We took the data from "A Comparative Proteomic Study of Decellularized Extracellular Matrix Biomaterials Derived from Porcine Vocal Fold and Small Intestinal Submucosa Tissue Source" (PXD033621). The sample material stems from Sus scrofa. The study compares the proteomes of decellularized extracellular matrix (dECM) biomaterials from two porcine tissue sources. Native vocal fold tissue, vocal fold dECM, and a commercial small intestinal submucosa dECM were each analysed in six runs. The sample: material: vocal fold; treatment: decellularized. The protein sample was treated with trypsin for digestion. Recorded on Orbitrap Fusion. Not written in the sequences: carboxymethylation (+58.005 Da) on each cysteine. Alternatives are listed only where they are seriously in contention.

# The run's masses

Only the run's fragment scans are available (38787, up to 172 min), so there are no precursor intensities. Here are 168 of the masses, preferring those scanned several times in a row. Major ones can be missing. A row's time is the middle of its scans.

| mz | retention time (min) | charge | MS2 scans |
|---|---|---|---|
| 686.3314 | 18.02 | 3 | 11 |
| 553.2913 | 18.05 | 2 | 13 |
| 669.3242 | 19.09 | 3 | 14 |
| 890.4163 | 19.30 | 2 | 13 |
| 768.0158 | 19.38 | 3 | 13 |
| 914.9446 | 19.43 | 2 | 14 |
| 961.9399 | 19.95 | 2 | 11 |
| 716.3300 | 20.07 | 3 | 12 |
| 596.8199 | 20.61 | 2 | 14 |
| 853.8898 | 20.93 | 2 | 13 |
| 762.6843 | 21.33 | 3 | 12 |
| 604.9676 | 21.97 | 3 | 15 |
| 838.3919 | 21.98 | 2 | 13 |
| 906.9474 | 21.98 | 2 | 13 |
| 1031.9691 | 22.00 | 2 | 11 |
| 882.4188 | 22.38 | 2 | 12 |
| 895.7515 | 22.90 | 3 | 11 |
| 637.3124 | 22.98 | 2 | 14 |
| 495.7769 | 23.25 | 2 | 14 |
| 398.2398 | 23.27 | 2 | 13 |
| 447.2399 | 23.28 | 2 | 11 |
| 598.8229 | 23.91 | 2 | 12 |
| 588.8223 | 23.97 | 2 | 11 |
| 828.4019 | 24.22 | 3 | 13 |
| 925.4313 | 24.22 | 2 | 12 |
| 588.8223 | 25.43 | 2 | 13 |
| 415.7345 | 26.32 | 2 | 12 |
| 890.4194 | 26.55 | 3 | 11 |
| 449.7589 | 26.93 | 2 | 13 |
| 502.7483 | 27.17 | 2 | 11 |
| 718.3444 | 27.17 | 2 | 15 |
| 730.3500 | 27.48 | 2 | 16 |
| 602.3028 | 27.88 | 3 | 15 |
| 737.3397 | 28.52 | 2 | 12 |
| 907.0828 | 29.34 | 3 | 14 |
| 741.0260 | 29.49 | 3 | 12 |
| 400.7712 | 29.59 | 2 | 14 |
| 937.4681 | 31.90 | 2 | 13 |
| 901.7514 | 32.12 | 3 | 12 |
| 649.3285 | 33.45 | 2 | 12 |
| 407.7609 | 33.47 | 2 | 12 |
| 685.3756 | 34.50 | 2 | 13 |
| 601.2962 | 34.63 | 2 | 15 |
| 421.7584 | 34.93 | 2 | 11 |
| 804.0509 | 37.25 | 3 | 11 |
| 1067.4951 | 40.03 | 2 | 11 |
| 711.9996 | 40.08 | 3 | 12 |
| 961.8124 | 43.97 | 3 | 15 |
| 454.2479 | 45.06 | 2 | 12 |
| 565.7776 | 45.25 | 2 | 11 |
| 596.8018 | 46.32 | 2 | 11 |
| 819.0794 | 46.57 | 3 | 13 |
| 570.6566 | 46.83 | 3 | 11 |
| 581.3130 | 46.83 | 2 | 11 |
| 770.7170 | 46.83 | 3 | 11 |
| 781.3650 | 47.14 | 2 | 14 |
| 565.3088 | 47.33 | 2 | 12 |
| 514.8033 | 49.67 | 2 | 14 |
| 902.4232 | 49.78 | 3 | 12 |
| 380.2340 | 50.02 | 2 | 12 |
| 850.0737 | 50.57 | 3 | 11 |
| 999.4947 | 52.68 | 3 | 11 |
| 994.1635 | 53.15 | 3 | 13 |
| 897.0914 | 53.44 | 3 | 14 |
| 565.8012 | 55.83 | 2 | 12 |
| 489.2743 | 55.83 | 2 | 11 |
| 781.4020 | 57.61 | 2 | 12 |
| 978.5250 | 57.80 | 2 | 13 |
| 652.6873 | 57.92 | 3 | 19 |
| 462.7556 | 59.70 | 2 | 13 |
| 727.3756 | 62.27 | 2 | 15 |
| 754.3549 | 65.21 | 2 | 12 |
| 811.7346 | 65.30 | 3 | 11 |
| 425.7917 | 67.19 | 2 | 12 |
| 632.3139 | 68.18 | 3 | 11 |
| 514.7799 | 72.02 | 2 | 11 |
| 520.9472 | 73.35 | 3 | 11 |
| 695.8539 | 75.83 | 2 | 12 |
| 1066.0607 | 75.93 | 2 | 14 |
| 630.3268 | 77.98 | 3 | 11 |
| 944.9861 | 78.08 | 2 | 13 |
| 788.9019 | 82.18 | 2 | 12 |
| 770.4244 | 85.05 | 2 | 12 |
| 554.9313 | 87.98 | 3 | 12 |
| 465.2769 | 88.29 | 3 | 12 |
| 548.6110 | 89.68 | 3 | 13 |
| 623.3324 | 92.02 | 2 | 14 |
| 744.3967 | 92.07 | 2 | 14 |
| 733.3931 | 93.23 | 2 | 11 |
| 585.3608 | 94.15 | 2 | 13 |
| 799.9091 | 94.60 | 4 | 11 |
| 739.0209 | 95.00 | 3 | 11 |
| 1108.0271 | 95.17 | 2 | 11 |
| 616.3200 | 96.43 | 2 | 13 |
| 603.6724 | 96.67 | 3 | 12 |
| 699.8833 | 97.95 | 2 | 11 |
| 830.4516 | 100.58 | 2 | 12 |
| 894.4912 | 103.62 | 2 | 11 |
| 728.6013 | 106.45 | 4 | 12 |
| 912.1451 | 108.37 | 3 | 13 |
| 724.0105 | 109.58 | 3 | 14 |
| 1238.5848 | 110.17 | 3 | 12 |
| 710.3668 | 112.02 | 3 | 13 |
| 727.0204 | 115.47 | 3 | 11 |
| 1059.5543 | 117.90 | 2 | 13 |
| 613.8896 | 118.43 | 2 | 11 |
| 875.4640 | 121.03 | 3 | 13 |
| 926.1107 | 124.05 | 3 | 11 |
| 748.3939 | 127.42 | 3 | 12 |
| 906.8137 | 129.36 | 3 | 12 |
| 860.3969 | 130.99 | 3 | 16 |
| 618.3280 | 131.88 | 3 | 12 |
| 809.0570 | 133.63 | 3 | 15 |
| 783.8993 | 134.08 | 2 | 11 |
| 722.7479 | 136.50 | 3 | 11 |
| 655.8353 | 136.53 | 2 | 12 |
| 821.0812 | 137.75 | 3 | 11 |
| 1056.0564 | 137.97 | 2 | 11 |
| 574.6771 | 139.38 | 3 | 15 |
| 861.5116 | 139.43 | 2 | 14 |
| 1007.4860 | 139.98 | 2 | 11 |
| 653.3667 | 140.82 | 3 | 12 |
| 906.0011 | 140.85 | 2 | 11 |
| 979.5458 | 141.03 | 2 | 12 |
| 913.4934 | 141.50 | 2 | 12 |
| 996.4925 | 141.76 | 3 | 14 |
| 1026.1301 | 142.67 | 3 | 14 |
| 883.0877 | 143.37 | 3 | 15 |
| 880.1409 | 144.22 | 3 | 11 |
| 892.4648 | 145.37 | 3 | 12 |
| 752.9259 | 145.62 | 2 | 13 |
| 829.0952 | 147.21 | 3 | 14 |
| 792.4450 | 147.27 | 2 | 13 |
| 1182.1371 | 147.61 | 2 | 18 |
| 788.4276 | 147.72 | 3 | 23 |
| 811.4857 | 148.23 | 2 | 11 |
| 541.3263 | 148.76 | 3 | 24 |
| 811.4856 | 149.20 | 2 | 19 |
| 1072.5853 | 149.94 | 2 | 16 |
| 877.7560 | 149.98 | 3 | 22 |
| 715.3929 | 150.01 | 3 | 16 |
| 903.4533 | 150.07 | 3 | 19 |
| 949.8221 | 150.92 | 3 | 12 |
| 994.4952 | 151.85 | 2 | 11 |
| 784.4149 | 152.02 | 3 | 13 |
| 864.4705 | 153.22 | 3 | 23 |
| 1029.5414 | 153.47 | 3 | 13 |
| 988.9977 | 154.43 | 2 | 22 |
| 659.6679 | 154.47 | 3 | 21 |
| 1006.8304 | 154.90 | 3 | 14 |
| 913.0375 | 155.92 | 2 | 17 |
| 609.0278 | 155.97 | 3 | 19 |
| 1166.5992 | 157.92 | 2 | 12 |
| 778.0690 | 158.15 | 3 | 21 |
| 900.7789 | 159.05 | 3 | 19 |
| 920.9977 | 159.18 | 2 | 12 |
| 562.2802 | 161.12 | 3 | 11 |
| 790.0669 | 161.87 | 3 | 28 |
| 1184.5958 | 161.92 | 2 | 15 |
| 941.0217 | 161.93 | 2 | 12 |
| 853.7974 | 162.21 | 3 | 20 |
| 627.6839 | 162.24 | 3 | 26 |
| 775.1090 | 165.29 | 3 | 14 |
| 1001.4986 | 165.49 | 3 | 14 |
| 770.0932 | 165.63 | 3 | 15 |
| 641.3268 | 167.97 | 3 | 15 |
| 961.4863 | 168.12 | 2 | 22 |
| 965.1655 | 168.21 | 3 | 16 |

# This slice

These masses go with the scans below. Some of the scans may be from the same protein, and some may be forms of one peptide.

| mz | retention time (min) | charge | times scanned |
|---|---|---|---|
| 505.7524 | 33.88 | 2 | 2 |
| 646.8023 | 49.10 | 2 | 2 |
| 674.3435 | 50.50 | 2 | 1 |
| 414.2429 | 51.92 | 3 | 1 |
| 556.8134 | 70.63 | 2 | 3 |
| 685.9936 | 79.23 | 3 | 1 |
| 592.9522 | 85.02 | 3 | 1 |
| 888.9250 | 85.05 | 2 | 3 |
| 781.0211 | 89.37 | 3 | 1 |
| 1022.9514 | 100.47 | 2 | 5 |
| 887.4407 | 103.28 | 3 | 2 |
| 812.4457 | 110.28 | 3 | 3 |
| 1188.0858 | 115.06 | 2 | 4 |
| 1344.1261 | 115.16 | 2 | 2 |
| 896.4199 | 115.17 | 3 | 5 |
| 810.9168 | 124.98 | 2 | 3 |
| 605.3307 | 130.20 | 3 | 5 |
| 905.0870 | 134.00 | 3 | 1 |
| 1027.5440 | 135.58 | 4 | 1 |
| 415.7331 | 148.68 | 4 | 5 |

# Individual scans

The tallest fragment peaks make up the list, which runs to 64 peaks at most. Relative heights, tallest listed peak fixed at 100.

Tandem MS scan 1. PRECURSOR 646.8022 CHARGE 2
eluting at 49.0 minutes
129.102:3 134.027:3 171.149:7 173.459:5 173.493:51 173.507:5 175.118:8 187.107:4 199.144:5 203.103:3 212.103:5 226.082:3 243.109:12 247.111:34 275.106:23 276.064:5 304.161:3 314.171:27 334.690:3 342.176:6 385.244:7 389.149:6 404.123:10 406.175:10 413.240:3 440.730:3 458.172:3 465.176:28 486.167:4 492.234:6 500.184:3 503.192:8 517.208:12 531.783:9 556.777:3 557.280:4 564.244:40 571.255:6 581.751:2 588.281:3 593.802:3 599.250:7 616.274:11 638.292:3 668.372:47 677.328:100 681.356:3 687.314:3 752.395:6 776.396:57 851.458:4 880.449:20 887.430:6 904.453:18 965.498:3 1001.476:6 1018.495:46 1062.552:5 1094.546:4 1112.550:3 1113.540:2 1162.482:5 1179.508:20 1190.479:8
Peak annotations: 677.328 (y5), 776.396 (y6), 1018.495 (y8), 564.244 (y4), 247.111 (a2), 465.176 (y3), 275.106 (b2), 1179.508 (y9), 904.453 (y7), 243.109 (internal NQ), 517.208 (b4), 616.274 (b5), 404.123 (internal CNQ), 175.118 (y1), 503.192 (internal CNQV), 599.250 (b5-NH3), 887.430 (y7-NH3), 342.176 (internal NQV), 1001.476 (y8-NH3), 389.149 (b3), 276.064 (internal CN), 1162.482 (y9-NH3), 500.184 (b4-NH3), 638.292 (p-NH3++), 588.281 (a5), 304.161 (y2), 581.751 (y9-NH3++)
Top candidate: ICNQVLVCER
Estimated probability: 99%
Likely co-fragmented peptide: VVDVPDPPEAVR, 2+, precursor 646.85. Ions: 199.144 (b2), 314.171 (b3), 413.240 (b4), 668.372 (y6), 880.449 (y8), 1094.546 (y10)

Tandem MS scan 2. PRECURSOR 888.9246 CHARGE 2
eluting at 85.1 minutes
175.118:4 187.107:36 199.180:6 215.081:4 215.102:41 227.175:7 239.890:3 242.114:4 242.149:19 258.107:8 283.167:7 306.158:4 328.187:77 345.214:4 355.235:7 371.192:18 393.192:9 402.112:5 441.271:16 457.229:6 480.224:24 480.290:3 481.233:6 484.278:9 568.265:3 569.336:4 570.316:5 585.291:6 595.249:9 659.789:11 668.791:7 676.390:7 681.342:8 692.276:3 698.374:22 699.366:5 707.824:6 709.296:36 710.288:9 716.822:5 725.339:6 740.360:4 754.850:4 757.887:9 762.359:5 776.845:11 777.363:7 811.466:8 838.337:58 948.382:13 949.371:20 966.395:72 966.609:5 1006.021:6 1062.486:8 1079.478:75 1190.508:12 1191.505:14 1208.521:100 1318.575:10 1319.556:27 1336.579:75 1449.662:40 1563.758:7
Peak annotations: 1208.521 (y10), 328.187 (b3), 1079.478 (y9), 1336.579 (y11), 966.395 (y8), 838.337 (y7), 215.102 (b2), 1449.662 (y12), 187.107 (a2), 709.296 (y6), 1319.556 (y11-NH3), 480.224 (y4), 698.374 (b6), 949.371 (y8-NH3), 242.149 (internal LQ), 371.192 (internal LQE), 441.271 (b4), 1191.505 (y10-NH3), 948.382 (y8-H2O), 1190.508 (y10-H2O), 659.789 (y11-H2O++), 1318.575 (y11-H2O), 595.249 (y5), 484.278 (internal ILQE), 393.192 (y3), 258.107 (internal QE), 681.342 (b6-NH3), 355.235 (internal ILQ), 668.791 (y11++), 227.175 (internal IL), 725.339 (y12++), 199.180 (internal IL-CO), 716.822 (y12-NH3++), 175.118 (y1), 306.158 (y2), 569.336 (b5)
Top candidate: DVILQELQENDSSMR
Estimated probability: 99%

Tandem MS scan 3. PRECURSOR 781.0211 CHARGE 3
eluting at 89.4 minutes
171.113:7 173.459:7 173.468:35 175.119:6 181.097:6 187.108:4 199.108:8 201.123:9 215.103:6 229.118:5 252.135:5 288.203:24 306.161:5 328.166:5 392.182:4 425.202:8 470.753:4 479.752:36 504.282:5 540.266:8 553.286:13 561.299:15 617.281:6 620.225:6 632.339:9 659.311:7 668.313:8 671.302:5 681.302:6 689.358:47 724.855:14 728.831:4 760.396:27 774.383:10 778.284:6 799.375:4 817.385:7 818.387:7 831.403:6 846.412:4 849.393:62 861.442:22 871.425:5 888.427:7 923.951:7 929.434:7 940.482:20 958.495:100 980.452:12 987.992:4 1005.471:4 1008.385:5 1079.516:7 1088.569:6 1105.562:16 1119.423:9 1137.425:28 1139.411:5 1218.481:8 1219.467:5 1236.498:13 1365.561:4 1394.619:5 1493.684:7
Peak annotations: 958.495 (y10), 689.358 (y7), 479.752 (y10++), 1137.425 (b10), 760.396 (y8), 288.203 (y2), 861.442 (y9), 940.482 (y10-H2O), 1105.562 (y11), 561.299 (y5), 1236.498 (b11), 553.286 (y11++), 201.123 (internal SL), 632.339 (y6), 1119.423 (b10-H2O), 1218.481 (b11-H2O), 199.108 (internal PT), 171.113 (internal PT-CO), 181.097 (internal PT-H2O), 617.281 (b6), 215.103 (b2), 175.119 (y1), 504.282 (y4), 229.118 (internal EV), 1008.385 (b9), 187.108 (a2), 1365.561 (b12-H2O)
Top candidate: VDSDSLCTEEVFPTAGAGTDLR
Estimated probability: 99%
Likely co-fragmented peptide: HFSSLSGTYVEDAVPAFTPCR, 3+, precursor 781.36. Ions: 659.311 (b6), 681.302 (y5), 817.385 (b8), 849.393 (y7), 980.452 (b9), 1079.516 (b10), 1394.619 (b13), 1493.684 (b14)

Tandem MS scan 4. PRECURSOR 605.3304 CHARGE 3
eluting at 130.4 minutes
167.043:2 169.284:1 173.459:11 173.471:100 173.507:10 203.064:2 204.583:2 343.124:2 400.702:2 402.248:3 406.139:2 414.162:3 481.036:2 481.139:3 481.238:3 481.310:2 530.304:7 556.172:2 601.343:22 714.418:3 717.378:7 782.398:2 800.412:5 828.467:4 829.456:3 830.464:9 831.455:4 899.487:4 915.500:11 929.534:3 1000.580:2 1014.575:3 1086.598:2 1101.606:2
Peak annotations: 601.343 (y5), 915.500 (y8), 530.304 (y4), 800.412 (b9), 899.487 (b10), 828.467 (y7), 714.418 (y6), 402.248 (y3), 414.162 (b5-H2O), 1014.575 (y9), 343.124 (b4-H2O), 782.398 (b9-H2O), 203.064 (b2)
Top candidate: SDGTAILAAVSNIAQNIR
Estimated probability: 90%

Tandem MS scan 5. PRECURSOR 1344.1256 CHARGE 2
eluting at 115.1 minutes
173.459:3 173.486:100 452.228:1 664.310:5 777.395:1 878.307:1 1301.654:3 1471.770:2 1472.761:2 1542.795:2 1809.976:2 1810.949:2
Peak annotations: 664.310 (y5), 1301.654 (y11), 1542.795 (y14), 1472.761 (y13 isotope), 1471.770 (y13), 1809.976 (y17), 452.228 (y3), 777.395 (y6), 878.307 (b6)
Top candidate: YFYDQCPAVAGLGPIEQLPDYNR
Estimated probability: 90%

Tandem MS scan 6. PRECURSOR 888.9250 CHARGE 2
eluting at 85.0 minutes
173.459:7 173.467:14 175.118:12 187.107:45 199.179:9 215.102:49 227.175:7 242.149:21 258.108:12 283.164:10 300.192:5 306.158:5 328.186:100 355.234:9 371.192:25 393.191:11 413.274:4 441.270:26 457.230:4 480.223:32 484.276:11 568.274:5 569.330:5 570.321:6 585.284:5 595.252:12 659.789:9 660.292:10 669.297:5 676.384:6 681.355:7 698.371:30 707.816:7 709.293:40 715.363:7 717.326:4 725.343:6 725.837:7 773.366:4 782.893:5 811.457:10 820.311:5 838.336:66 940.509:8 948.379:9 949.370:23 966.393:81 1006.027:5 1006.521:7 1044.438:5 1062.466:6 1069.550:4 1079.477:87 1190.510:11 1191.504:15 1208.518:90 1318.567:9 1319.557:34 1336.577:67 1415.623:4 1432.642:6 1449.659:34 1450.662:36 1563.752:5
The same precursor as scan 2 and at about the same time. The peaks in common include that scan's y5, y6, y7, y8, y9, y10, y11 and y12.
Peak annotations: 328.186 (b3), 1208.518 (y10), 1079.477 (y9), 966.393 (y8), 1336.577 (y11), 838.336 (y7), 215.102 (b2), 187.107 (a2), 709.293 (y6), 1450.662 (y12 isotope), 1449.659 (y12), 1319.557 (y11-NH3), 480.223 (y4), 698.371 (b6), 441.270 (b4), 371.192 (internal LQE), 949.370 (y8-NH3), 242.149 (internal LQ), 1191.504 (y10-NH3), 595.252 (y5), 258.108 (internal QE), 175.118 (y1), 484.276 (internal ILQE), 393.191 (y3), 1190.510 (y10-H2O), 660.292 (y11-H2O++ isotope), 811.457 (b7), 355.234 (internal ILQ), 659.789 (y11-H2O++), 1318.567 (y11-H2O), 948.379 (y8-H2O), 199.179 (internal IL-CO), 227.175 (internal IL), 1432.642 (y12-NH3), 306.158 (y2), 569.330 (b5), 300.192 (a3), 773.366 (y13-NH3++), 413.274 (a4)
Top candidate: DVILQELQENDSSMR
Estimated probability: 99%

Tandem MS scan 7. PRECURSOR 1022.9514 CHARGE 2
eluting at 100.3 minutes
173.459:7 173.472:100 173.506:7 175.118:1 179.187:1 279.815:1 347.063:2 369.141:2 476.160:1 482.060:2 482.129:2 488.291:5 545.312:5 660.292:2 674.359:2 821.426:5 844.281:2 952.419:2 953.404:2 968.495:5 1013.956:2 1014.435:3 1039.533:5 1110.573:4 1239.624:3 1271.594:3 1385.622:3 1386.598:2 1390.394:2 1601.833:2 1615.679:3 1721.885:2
Peak annotations: 545.312 (y5), 968.495 (y8), 821.426 (y7), 1039.533 (y9), 488.291 (y4), 1110.573 (y10), 1385.622 (y12), 1271.594 (y11), 1615.679 (y14), 1014.435 (p-NH3++), 1013.956 (p-H2O++), 674.359 (y6), 660.292 (b7)
Top candidate: LATGSDDNCAAFFEGPPFK
Estimated probability: 99%

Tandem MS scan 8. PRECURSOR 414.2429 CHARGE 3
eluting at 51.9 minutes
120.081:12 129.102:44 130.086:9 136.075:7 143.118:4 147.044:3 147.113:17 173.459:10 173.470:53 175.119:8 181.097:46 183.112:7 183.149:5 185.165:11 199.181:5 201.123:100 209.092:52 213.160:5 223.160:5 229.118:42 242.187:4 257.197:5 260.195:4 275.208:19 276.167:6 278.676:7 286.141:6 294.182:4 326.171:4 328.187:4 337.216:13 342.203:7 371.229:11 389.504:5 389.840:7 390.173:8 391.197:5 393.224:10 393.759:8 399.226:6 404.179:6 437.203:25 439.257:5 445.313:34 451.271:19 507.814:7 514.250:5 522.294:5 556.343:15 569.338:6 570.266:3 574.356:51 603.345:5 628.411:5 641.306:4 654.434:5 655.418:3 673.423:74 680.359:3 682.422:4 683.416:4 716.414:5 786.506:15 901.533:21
Peak annotations: 201.123 (internal ID-CO), 673.423 (y6), 209.092 (b2-H2O), 574.356 (y5), 129.102 (y1-H2O), 229.118 (internal ID), 445.313 (y4), 437.203 (b4-H2O), 901.533 (y8), 275.208 (y2), 451.271 (y8++), 147.113 (y1), 786.506 (y7), 556.343 (y10++), 337.216 (y6++), 185.165 (internal IV-CO), 371.229 (y10+++), 130.086 (y1-NH3), 393.759 (y7++), 507.814 (y9++), 342.203 (internal IDI), 278.676 (y5-H2O++), 286.141 (internal VEG), 399.226 (internal IVEG), 213.160 (internal IV), 439.257 (internal PIDI), 223.160 (y4++), 257.197 (y2-H2O), 328.187 (internal DIV), 326.171 (internal PID), 242.187 (internal IK), 655.418 (y6-H2O)
Top candidate: EPIDIVEGIKK
Estimated probability: 99%

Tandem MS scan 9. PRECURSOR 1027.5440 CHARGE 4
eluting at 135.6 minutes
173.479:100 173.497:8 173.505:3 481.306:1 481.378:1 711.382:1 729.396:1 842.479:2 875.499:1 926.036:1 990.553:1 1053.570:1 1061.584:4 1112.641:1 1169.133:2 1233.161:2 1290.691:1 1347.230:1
Peak annotations: 1061.584 (y20++), 1233.161 (y23++), 842.479 (b8), 1112.641 (y10), 711.382 (b7-H2O), 729.396 (b7), 990.553 (y18++), 926.036 (y17++), 875.499 (y16++)
Top candidate: SFQGPVLIGSSQGGVNIEDVAAETPEAIVKEPIDIVEGIK as its M+1 isotope
Estimated probability: 55%

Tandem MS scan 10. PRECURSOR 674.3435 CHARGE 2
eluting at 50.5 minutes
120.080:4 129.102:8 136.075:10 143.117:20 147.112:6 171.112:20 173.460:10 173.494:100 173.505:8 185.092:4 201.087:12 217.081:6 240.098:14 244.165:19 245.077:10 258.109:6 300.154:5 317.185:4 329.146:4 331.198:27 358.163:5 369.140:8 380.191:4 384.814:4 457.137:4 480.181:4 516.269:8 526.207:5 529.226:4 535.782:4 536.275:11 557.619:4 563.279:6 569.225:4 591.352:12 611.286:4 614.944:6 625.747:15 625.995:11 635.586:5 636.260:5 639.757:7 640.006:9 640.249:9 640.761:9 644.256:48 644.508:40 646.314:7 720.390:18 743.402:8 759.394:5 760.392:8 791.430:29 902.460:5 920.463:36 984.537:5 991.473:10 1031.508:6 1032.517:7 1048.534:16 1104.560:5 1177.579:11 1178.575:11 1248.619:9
Peak annotations: 920.463 (y8), 791.430 (y7), 331.198 (y3), 171.112 (b2), 143.117 (a2), 244.165 (y2), 720.390 (y6), 1048.534 (y9), 591.352 (y5), 1178.575 (y10 isotope), 1177.579 (y10), 1248.619 (y11), 129.102 (y1-H2O), 1032.517 (y9-NH3 isotope), 147.112 (y1), 1031.508 (y9-NH3), 300.154 (b3), 902.460 (y8-H2O), 120.080 (imm. F), 329.146 (internal AEQ)
Top candidate: VAEQEAEFLSPK
Estimated probability: 99%

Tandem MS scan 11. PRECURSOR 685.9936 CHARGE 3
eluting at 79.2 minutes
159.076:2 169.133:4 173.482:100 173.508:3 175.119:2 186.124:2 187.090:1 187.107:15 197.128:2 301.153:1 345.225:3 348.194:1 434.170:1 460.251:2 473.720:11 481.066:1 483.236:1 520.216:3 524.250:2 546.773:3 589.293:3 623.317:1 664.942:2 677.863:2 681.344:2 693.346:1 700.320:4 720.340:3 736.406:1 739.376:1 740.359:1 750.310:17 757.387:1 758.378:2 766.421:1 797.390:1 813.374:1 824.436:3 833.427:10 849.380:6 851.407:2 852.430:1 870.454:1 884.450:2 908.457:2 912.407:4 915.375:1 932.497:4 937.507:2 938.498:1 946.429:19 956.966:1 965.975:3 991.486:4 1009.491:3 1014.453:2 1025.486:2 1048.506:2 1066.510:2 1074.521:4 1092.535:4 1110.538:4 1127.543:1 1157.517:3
Peak annotations: 946.429 (y8), 750.310 (y6), 473.720 (y8++), 833.427 (b8-H2O), 849.380 (y7), 991.486 (b10-H2O), 1110.538 (b11), 1092.535 (b11-H2O), 589.293 (y5), 1009.491 (b10), 345.225 (y3), 546.773 (b11-H2O++), 908.457 (b9), 159.076 (a2), 460.251 (y4), 524.250 (y9++), 175.119 (y1), 736.406 (b7), 623.317 (b6)
Top candidate: N(+0.98)ALVSHLDGTTPVCEDIGR
Estimated probability: 95%

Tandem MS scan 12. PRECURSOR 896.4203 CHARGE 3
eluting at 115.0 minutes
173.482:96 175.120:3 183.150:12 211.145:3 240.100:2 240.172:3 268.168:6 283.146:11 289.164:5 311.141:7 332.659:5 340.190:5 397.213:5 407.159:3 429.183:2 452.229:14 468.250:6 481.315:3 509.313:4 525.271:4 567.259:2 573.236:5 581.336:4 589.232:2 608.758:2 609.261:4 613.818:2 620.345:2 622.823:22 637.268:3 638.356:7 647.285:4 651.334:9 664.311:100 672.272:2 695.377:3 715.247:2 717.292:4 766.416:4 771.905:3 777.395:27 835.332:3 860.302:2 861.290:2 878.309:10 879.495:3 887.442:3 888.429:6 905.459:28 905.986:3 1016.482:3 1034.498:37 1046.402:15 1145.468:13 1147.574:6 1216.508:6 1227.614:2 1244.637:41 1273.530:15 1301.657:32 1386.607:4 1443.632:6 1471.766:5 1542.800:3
Same neutral mass as scan 5, at another charge and at about the same time. Shared peaks include that scan's b6, y3, y5, y6, y11, y13 and y14.
Peak annotations: 664.311 (y5), 1244.637 (y10), 1034.498 (y8), 1301.657 (y11), 905.459 (y7), 777.395 (y6), 622.823 (y10++), 1273.530 (b11), 1046.402 (b8), 452.229 (y3), 1145.468 (b9), 183.150 (internal PI-CO), 283.146 (a2), 878.309 (b6), 651.334 (y11++), 311.141 (b2), 888.429 (y7-NH3), 468.250 (internal PIEQ), 268.168 (internal PAV), 1147.574 (y9), 1216.508 (b10), 1443.632 (b13), 1471.766 (y13), 332.659 (y5++), 289.164 (y2), 397.213 (internal GPIE), 340.190 (internal PIE), 1386.607 (b12), 509.313 (internal PAVAGL), 647.285 (y5-NH3), 717.292 (b5), 581.336 (internal PIEQL), 211.145 (internal PI), 1542.800 (y14), 1016.482 (y8-H2O), 175.120 (y1), 771.905 (y14++), 407.159 (internal YDQ), 887.442 (y7-H2O), 567.259 (y4), 429.183 (internal CPAV), 861.290 (b6-NH3), 860.302 (b6-H2O), 589.232 (b4), 613.818 (y10-H2O++), 1227.614 (y10-NH3)
Top candidate: YFYDQCPAVAGLGPIEQLPDYNR
Estimated probability: 99%

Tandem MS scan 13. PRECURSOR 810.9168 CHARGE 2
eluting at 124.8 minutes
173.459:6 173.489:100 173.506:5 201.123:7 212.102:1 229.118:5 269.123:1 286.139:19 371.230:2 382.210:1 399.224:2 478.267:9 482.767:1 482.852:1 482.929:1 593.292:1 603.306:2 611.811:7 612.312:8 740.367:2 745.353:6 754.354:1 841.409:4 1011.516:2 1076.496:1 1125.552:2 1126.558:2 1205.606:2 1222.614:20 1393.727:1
Peak annotations: 1222.614 (y11), 286.139 (b3), 478.267 (y4), 612.312 (y11++ isotope), 201.123 (a2), 611.811 (y11++), 229.118 (b2), 841.409 (y7), 399.224 (b4), 1011.516 (y9), 740.367 (y6), 1126.558 (b11-NH3), 371.230 (a4), 1125.552 (y10), 382.210 (internal GLPN), 269.123 (internal PNG), 593.292 (y5)
Top candidate: DIGLPNGLTFDPFSK
Estimated probability: 99%

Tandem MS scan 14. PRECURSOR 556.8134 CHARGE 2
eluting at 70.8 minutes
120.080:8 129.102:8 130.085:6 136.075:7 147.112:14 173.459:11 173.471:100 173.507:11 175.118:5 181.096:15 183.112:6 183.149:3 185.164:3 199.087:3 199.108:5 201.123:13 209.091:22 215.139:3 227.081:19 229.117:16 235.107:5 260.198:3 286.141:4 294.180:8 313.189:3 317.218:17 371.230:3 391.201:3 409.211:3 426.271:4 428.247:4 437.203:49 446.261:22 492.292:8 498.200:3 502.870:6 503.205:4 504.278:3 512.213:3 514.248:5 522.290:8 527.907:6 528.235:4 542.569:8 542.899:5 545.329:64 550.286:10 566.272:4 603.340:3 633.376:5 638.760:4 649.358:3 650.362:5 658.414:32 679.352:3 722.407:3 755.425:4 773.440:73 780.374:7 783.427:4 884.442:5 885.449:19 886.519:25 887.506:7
Against scan 8, this peptide measures about 128.09 Da lighter. Shared peaks include scan 8's y1. Moved by the same mass: that scan's y4 to 317.218 (y3 here), y5 to 446.261 (y4 here), y6 to 545.329 (y5 here), y7 to 658.414 (y6 here), y8 to 773.440 (y7 here).
Peak annotations: 773.440 (y7), 545.329 (y5), 437.203 (b4-H2O), 658.414 (y6), 886.519 (y8), 209.091 (b2-H2O), 446.261 (y4), 317.218 (y3), 229.117 (internal ID), 147.112 (y1), 201.123 (internal ID-CO), 550.286 (b5-H2O), 129.102 (y1-H2O), 492.292 (y9++), 130.085 (y1-NH3), 199.108 (a2), 428.247 (y4-H2O), 286.141 (internal VEG), 755.425 (y7-H2O), 649.358 (b6-H2O), 260.198 (y2)
Top candidate: EPIDIVEGIK
Estimated probability: 99%

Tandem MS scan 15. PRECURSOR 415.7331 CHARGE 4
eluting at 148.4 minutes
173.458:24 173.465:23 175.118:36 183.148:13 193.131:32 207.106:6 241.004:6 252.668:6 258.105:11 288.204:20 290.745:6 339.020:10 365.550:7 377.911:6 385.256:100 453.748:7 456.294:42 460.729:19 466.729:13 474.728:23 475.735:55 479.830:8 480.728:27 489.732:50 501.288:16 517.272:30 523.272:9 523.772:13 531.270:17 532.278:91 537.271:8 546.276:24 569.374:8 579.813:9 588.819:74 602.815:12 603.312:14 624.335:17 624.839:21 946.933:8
Peak annotations: no ion series assigned
Top candidate: no confident match

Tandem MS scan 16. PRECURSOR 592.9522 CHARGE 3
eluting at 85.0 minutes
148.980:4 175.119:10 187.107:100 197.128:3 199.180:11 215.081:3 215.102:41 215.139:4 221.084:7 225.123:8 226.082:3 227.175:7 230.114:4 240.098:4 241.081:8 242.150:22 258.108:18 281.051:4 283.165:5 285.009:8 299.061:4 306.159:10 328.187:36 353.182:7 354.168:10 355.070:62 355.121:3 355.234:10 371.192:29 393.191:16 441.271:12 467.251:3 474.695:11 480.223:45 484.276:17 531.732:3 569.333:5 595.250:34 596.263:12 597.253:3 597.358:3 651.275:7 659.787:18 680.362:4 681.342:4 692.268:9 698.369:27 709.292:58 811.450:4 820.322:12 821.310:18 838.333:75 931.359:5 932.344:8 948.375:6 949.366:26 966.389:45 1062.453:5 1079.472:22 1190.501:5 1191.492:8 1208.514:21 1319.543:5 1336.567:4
The same neutral mass as scan 2, at another charge and at about the same time. The peaks in common include that scan's y4, y5, y6, y7, y8, y9, y10 and y11.
Peak annotations: 187.107 (a2), 838.333 (y7), 709.292 (y6), 480.223 (y4), 966.389 (y8), 215.102 (b2), 328.187 (b3), 595.250 (y5), 371.192 (internal LQE), 698.369 (b6), 949.366 (y8-NH3), 242.150 (internal LQ), 1079.472 (y9), 1208.514 (y10), 258.108 (internal QE), 659.787 (y11-H2O++), 821.310 (y7-NH3), 484.276 (internal ILQE), 393.191 (y3), 820.322 (y7-H2O), 441.271 (b4), 474.695 (y8-H2O++), 199.180 (internal IL-CO), 175.119 (y1), 306.159 (y2), 355.234 (internal ILQ), 692.268 (y6-NH3), 1191.492 (y10-NH3), 227.175 (internal IL), 353.182 (internal LQE-H2O), 948.375 (y8-H2O), 1190.501 (y10-H2O), 1062.453 (y9-NH3), 1319.543 (y11-NH3), 569.333 (b5), 240.098 (internal QE-H2O), 681.342 (b6-NH3), 1336.567 (y11), 811.450 (b7), 680.362 (b6-H2O), 230.114 (internal QE-CO), 531.732 (y9-NH3++)
Top candidate: DVILQELQENDSSMR
Estimated probability: 99%

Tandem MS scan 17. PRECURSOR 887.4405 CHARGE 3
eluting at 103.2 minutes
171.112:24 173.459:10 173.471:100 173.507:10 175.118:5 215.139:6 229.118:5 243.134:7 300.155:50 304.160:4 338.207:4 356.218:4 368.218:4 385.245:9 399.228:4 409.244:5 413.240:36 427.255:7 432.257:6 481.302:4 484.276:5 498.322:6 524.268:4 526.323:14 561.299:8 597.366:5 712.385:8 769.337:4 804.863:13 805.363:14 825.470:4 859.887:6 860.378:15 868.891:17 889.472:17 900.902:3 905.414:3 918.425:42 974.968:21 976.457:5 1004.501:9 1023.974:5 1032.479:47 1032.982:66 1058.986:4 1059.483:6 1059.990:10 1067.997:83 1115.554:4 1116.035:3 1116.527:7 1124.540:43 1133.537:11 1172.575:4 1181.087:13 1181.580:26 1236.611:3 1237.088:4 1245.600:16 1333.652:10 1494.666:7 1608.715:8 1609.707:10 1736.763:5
Peak annotations: 1067.997 (y18++), 1032.982 (y17++ isotope), 300.155 (b3), 1032.479 (y17++), 1124.540 (y19++), 918.425 (y15++), 413.240 (b4), 1181.580 (y20++ isotope), 171.112 (b2), 974.968 (y16++), 889.472 (y7), 868.891 (y14++), 1245.600 (y21++), 860.378 (y14-NH3++), 805.363 (y13++ isotope), 526.323 (b5), 804.863 (y13++), 1181.087 (y20++), 1133.537 (y9), 1059.990 (y18-NH3++ isotope), 1609.707 (y13 isotope), 1333.652 (y11), 385.245 (a4), 1004.501 (y8), 1608.715 (y13), 712.385 (b7), 561.299 (y4), 1494.666 (y12), 243.134 (internal EL), 427.255 (internal ELLA), 1116.527 (y9-NH3), 432.257 (y3), 1059.483 (y18-NH3++), 859.887 (y14-H2O++), 215.139 (internal EL-CO), 597.366 (b6), 1023.974 (y17-NH3++), 229.118 (internal VE), 1736.763 (y14), 175.118 (y1), 356.218 (internal ELL), 338.207 (internal ELL-H2O), 1058.986 (y18-H2O++), 1237.088 (y21-NH3++), 1172.575 (y20-NH3++), 304.160 (y2), 825.470 (b8), 1116.035 (y19-NH3++), 1236.611 (y21-H2O++)
Top candidate: AVELLADIVQNCSLEDSQIEKER
Estimated probability: 99%

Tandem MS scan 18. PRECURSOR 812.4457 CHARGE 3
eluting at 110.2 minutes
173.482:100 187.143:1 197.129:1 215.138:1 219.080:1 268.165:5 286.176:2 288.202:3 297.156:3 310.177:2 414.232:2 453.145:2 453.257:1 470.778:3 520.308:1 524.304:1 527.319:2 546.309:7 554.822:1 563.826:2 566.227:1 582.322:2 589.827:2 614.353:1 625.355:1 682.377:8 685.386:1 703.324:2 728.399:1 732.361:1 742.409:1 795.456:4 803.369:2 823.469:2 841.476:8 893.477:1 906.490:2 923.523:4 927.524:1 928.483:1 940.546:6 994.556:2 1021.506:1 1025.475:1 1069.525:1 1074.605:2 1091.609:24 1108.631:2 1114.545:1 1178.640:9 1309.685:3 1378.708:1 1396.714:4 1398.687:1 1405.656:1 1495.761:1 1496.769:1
Peak annotations: 1091.609 (y10), 1178.640 (y11), 841.476 (b9), 682.377 (y6), 546.309 (y10++), 940.546 (b10), 268.165 (b3-H2O), 923.523 (y8), 1396.714 (y13), 795.456 (y7), 1309.685 (y12), 297.156 (internal PAQ), 823.469 (b9-H2O), 994.556 (y9), 310.177 (y2), 1108.631 (b12-H2O), 414.232 (internal TALQ), 527.319 (b5), 286.176 (b3), 589.827 (y11++), 906.490 (y8-NH3), 215.138 (b2), 685.386 (b7), 625.355 (y5), 219.080 (internal SM), 524.304 (y4), 197.129 (b2-H2O), 742.409 (b8), 614.353 (b6), 187.143 (a2), 453.257 (y8-H2O++), 1378.708 (y13-H2O)
Top candidate: ITALQSAGVVVSMSPAQLGTTIYK
Estimated probability: 99%

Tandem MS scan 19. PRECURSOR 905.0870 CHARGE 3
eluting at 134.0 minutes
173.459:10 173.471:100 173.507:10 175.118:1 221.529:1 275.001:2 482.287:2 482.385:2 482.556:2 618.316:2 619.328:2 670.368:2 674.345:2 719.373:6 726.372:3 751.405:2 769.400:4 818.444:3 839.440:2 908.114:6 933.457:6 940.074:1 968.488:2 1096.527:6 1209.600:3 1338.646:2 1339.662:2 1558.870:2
Peak annotations: no ion series assigned
Top candidate: unidentified

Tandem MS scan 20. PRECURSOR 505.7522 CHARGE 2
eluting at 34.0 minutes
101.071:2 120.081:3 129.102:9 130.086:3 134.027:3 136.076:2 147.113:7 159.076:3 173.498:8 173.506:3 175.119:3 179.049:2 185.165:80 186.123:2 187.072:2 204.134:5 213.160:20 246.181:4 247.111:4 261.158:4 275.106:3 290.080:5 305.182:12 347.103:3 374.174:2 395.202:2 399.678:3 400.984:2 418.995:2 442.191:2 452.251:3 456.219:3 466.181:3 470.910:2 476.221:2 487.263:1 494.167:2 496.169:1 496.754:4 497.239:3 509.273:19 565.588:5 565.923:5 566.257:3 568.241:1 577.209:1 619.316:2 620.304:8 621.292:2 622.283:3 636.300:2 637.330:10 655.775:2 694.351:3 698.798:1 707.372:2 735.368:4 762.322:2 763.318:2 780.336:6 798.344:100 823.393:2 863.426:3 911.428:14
Peak annotations: 798.344 (y7), 185.165 (a2), 213.160 (b2), 509.273 (y5), 911.428 (y8), 305.182 (y3), 637.330 (y6), 129.102 (y1-H2O), 620.304 (y6-NH3), 147.113 (y1), 780.336 (y7-H2O), 290.080 (internal CQ), 204.134 (y2), 247.111 (internal IC-CO), 347.103 (internal CQG), 497.239 (p-NH3++), 456.219 (y8++), 120.081 (imm. F), 159.076 (internal TG), 452.251 (y4), 275.106 (internal IC), 130.086 (y1-NH3), 399.678 (y7++), 186.123 (y2-H2O), 374.174 (b3), 619.316 (y6-H2O), 101.071 (imm. Q), 494.167 (internal CQGF)
Top candidate: VICQGFTGK
Estimated probability: 99%

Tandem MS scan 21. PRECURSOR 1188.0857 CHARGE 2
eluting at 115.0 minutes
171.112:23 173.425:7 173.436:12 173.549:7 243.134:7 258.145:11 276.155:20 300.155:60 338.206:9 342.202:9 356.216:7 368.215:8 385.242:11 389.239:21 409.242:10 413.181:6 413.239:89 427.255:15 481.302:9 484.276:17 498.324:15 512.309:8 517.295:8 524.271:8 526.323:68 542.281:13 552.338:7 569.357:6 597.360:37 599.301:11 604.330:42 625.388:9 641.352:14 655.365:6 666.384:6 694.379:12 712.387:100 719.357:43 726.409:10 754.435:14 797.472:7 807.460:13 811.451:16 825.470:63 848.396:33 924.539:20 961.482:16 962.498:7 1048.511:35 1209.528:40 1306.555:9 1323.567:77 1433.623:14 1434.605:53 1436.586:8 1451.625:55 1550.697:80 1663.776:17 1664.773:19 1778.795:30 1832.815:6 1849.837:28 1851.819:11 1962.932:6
Against scan 17, this peptide measures about 285.14 Da lighter. Shared peaks include scan 17's b2, b3, b4, b5, b6, b7 and b8. Shifted by that mass: scan 17's y4 to 276.155 (y2 here), y7 to 604.330 (y5 here), y8 to 719.357 (y6 here), y9 to 848.396 (y7 here), y11 to 1048.511 (y9 here).
Peak annotations: 712.387 (b7), 413.239 (b4), 1550.697 (y13), 1323.567 (y11), 526.323 (b5), 825.470 (b8), 300.155 (b3), 1451.625 (y12), 1434.605 (y12-NH3), 719.357 (y6), 604.330 (y5), 1209.528 (y10), 597.360 (b6), 1048.511 (y9), 848.396 (y7), 1778.795 (y15), 1849.837 (y16), 171.112 (b2), 389.239 (y3), 924.539 (b9), 276.155 (y2), 1664.773 (y14 isotope), 1663.776 (y14), 961.482 (y8), 427.255 (internal ELLA), 498.324 (a5), 1433.623 (y12-H2O), 807.460 (b8-H2O), 694.379 (b7-H2O), 258.145 (y2-H2O), 385.242 (a4), 1306.555 (y11-NH3), 338.206 (internal ELL-H2O), 342.202 (internal VEL), 517.295 (y4), 356.216 (internal ELL), 797.472 (a8), 243.134 (internal EL), 1832.815 (y16-NH3), 1962.932 (y17)
Top candidate: AVELLADIVQNCSLEDSQIEK
Estimated probability: 99%

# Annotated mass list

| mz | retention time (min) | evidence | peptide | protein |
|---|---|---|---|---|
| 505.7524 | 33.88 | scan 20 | VICQGFTGK | SUCLG1 |
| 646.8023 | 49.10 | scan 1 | ICNQVLVCER | SUCLA2 |
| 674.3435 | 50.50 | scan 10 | VAEQEAEFLSPK | Inter-alpha-trypsin inhibitor heavy chain 4 (A0A8D1VGB0) |
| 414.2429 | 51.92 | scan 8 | EPIDIVEGIKK | SUCLA2 |
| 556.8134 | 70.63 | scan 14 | EPIDIVEGIK | SUCLA2 |
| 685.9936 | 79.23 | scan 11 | N(+0.98)ALVSHLDGTTPVCEDIGR | UQCRC1 |
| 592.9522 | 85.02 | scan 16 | DVILQELQENDSSMR | UQCRC1 |
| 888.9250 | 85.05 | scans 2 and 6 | DVILQELQENDSSMR | UQCRC1 |
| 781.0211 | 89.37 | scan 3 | VDSDSLCTEEVFPTAGAGTDLR | NDUFS1 |
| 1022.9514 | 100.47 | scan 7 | LATGSDDNCAAFFEGPPFK | WDR1 |
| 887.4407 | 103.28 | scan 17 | AVELLADIVQNCSLEDSQIEKER | UQCRC1 |
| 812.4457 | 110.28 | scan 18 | ITALQSAGVVVSMSPAQLGTTIYK | SUCLG1 |
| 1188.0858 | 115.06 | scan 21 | AVELLADIVQNCSLEDSQIEK | UQCRC1 |
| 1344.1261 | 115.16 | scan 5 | YFYDQCPAVAGLGPIEQLPDYNR | UQCRC1 |
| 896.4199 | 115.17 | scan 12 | YFYDQCPAVAGLGPIEQLPDYNR | UQCRC1 |
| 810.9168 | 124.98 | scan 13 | DIGLPNGLTFDPFSK | NID2 |
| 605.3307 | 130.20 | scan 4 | SDGTAILAAVSNIAQNIR | NDUFS1 |
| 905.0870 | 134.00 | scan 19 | unlabelled | - |
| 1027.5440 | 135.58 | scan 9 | SFQGPVLIGSSQGGVNIEDVAAETPEAIVKEPIDIVEGIK as its M+1 isotope (uncertain) | SUCLA2, if the peptide is right |
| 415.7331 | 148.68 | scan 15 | unlabelled | - |

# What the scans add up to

- Scans 1, 8 and 14: 3 peptides of Succinate--CoA ligase [ADP-forming] subunit beta, mitochondrial (SUCLA2, O97580). These scans cover residues 113-122 and 168-178 of its 425 residues. Scan 9 may belong here too.
- Scans 2, 5, 6, 11, 12, 16, 17 and 21: 5 peptides of Cytochrome b-c1 complex subunit 1, mitochondrial (UQCRC1, A0A8D1W7V9). These scans cover residues 144-181, 444-462 and 495-517 of its 527 residues.
- Scans 3 and 4: 2 peptides of NADH-ubiquinone oxidoreductase 75 kDa subunit, mitochondrial (NDUFS1, A0A8D1AAL8). These scans cover residues 383-404 and 506-523 of its 749 residues.
- Scans 18 and 20: 2 peptides of Succinate--CoA ligase [ADP/GDP-forming] subunit alpha, mitochondrial (SUCLG1, O19069). These scans cover residues 58-66 and 315-338 of its 346 residues.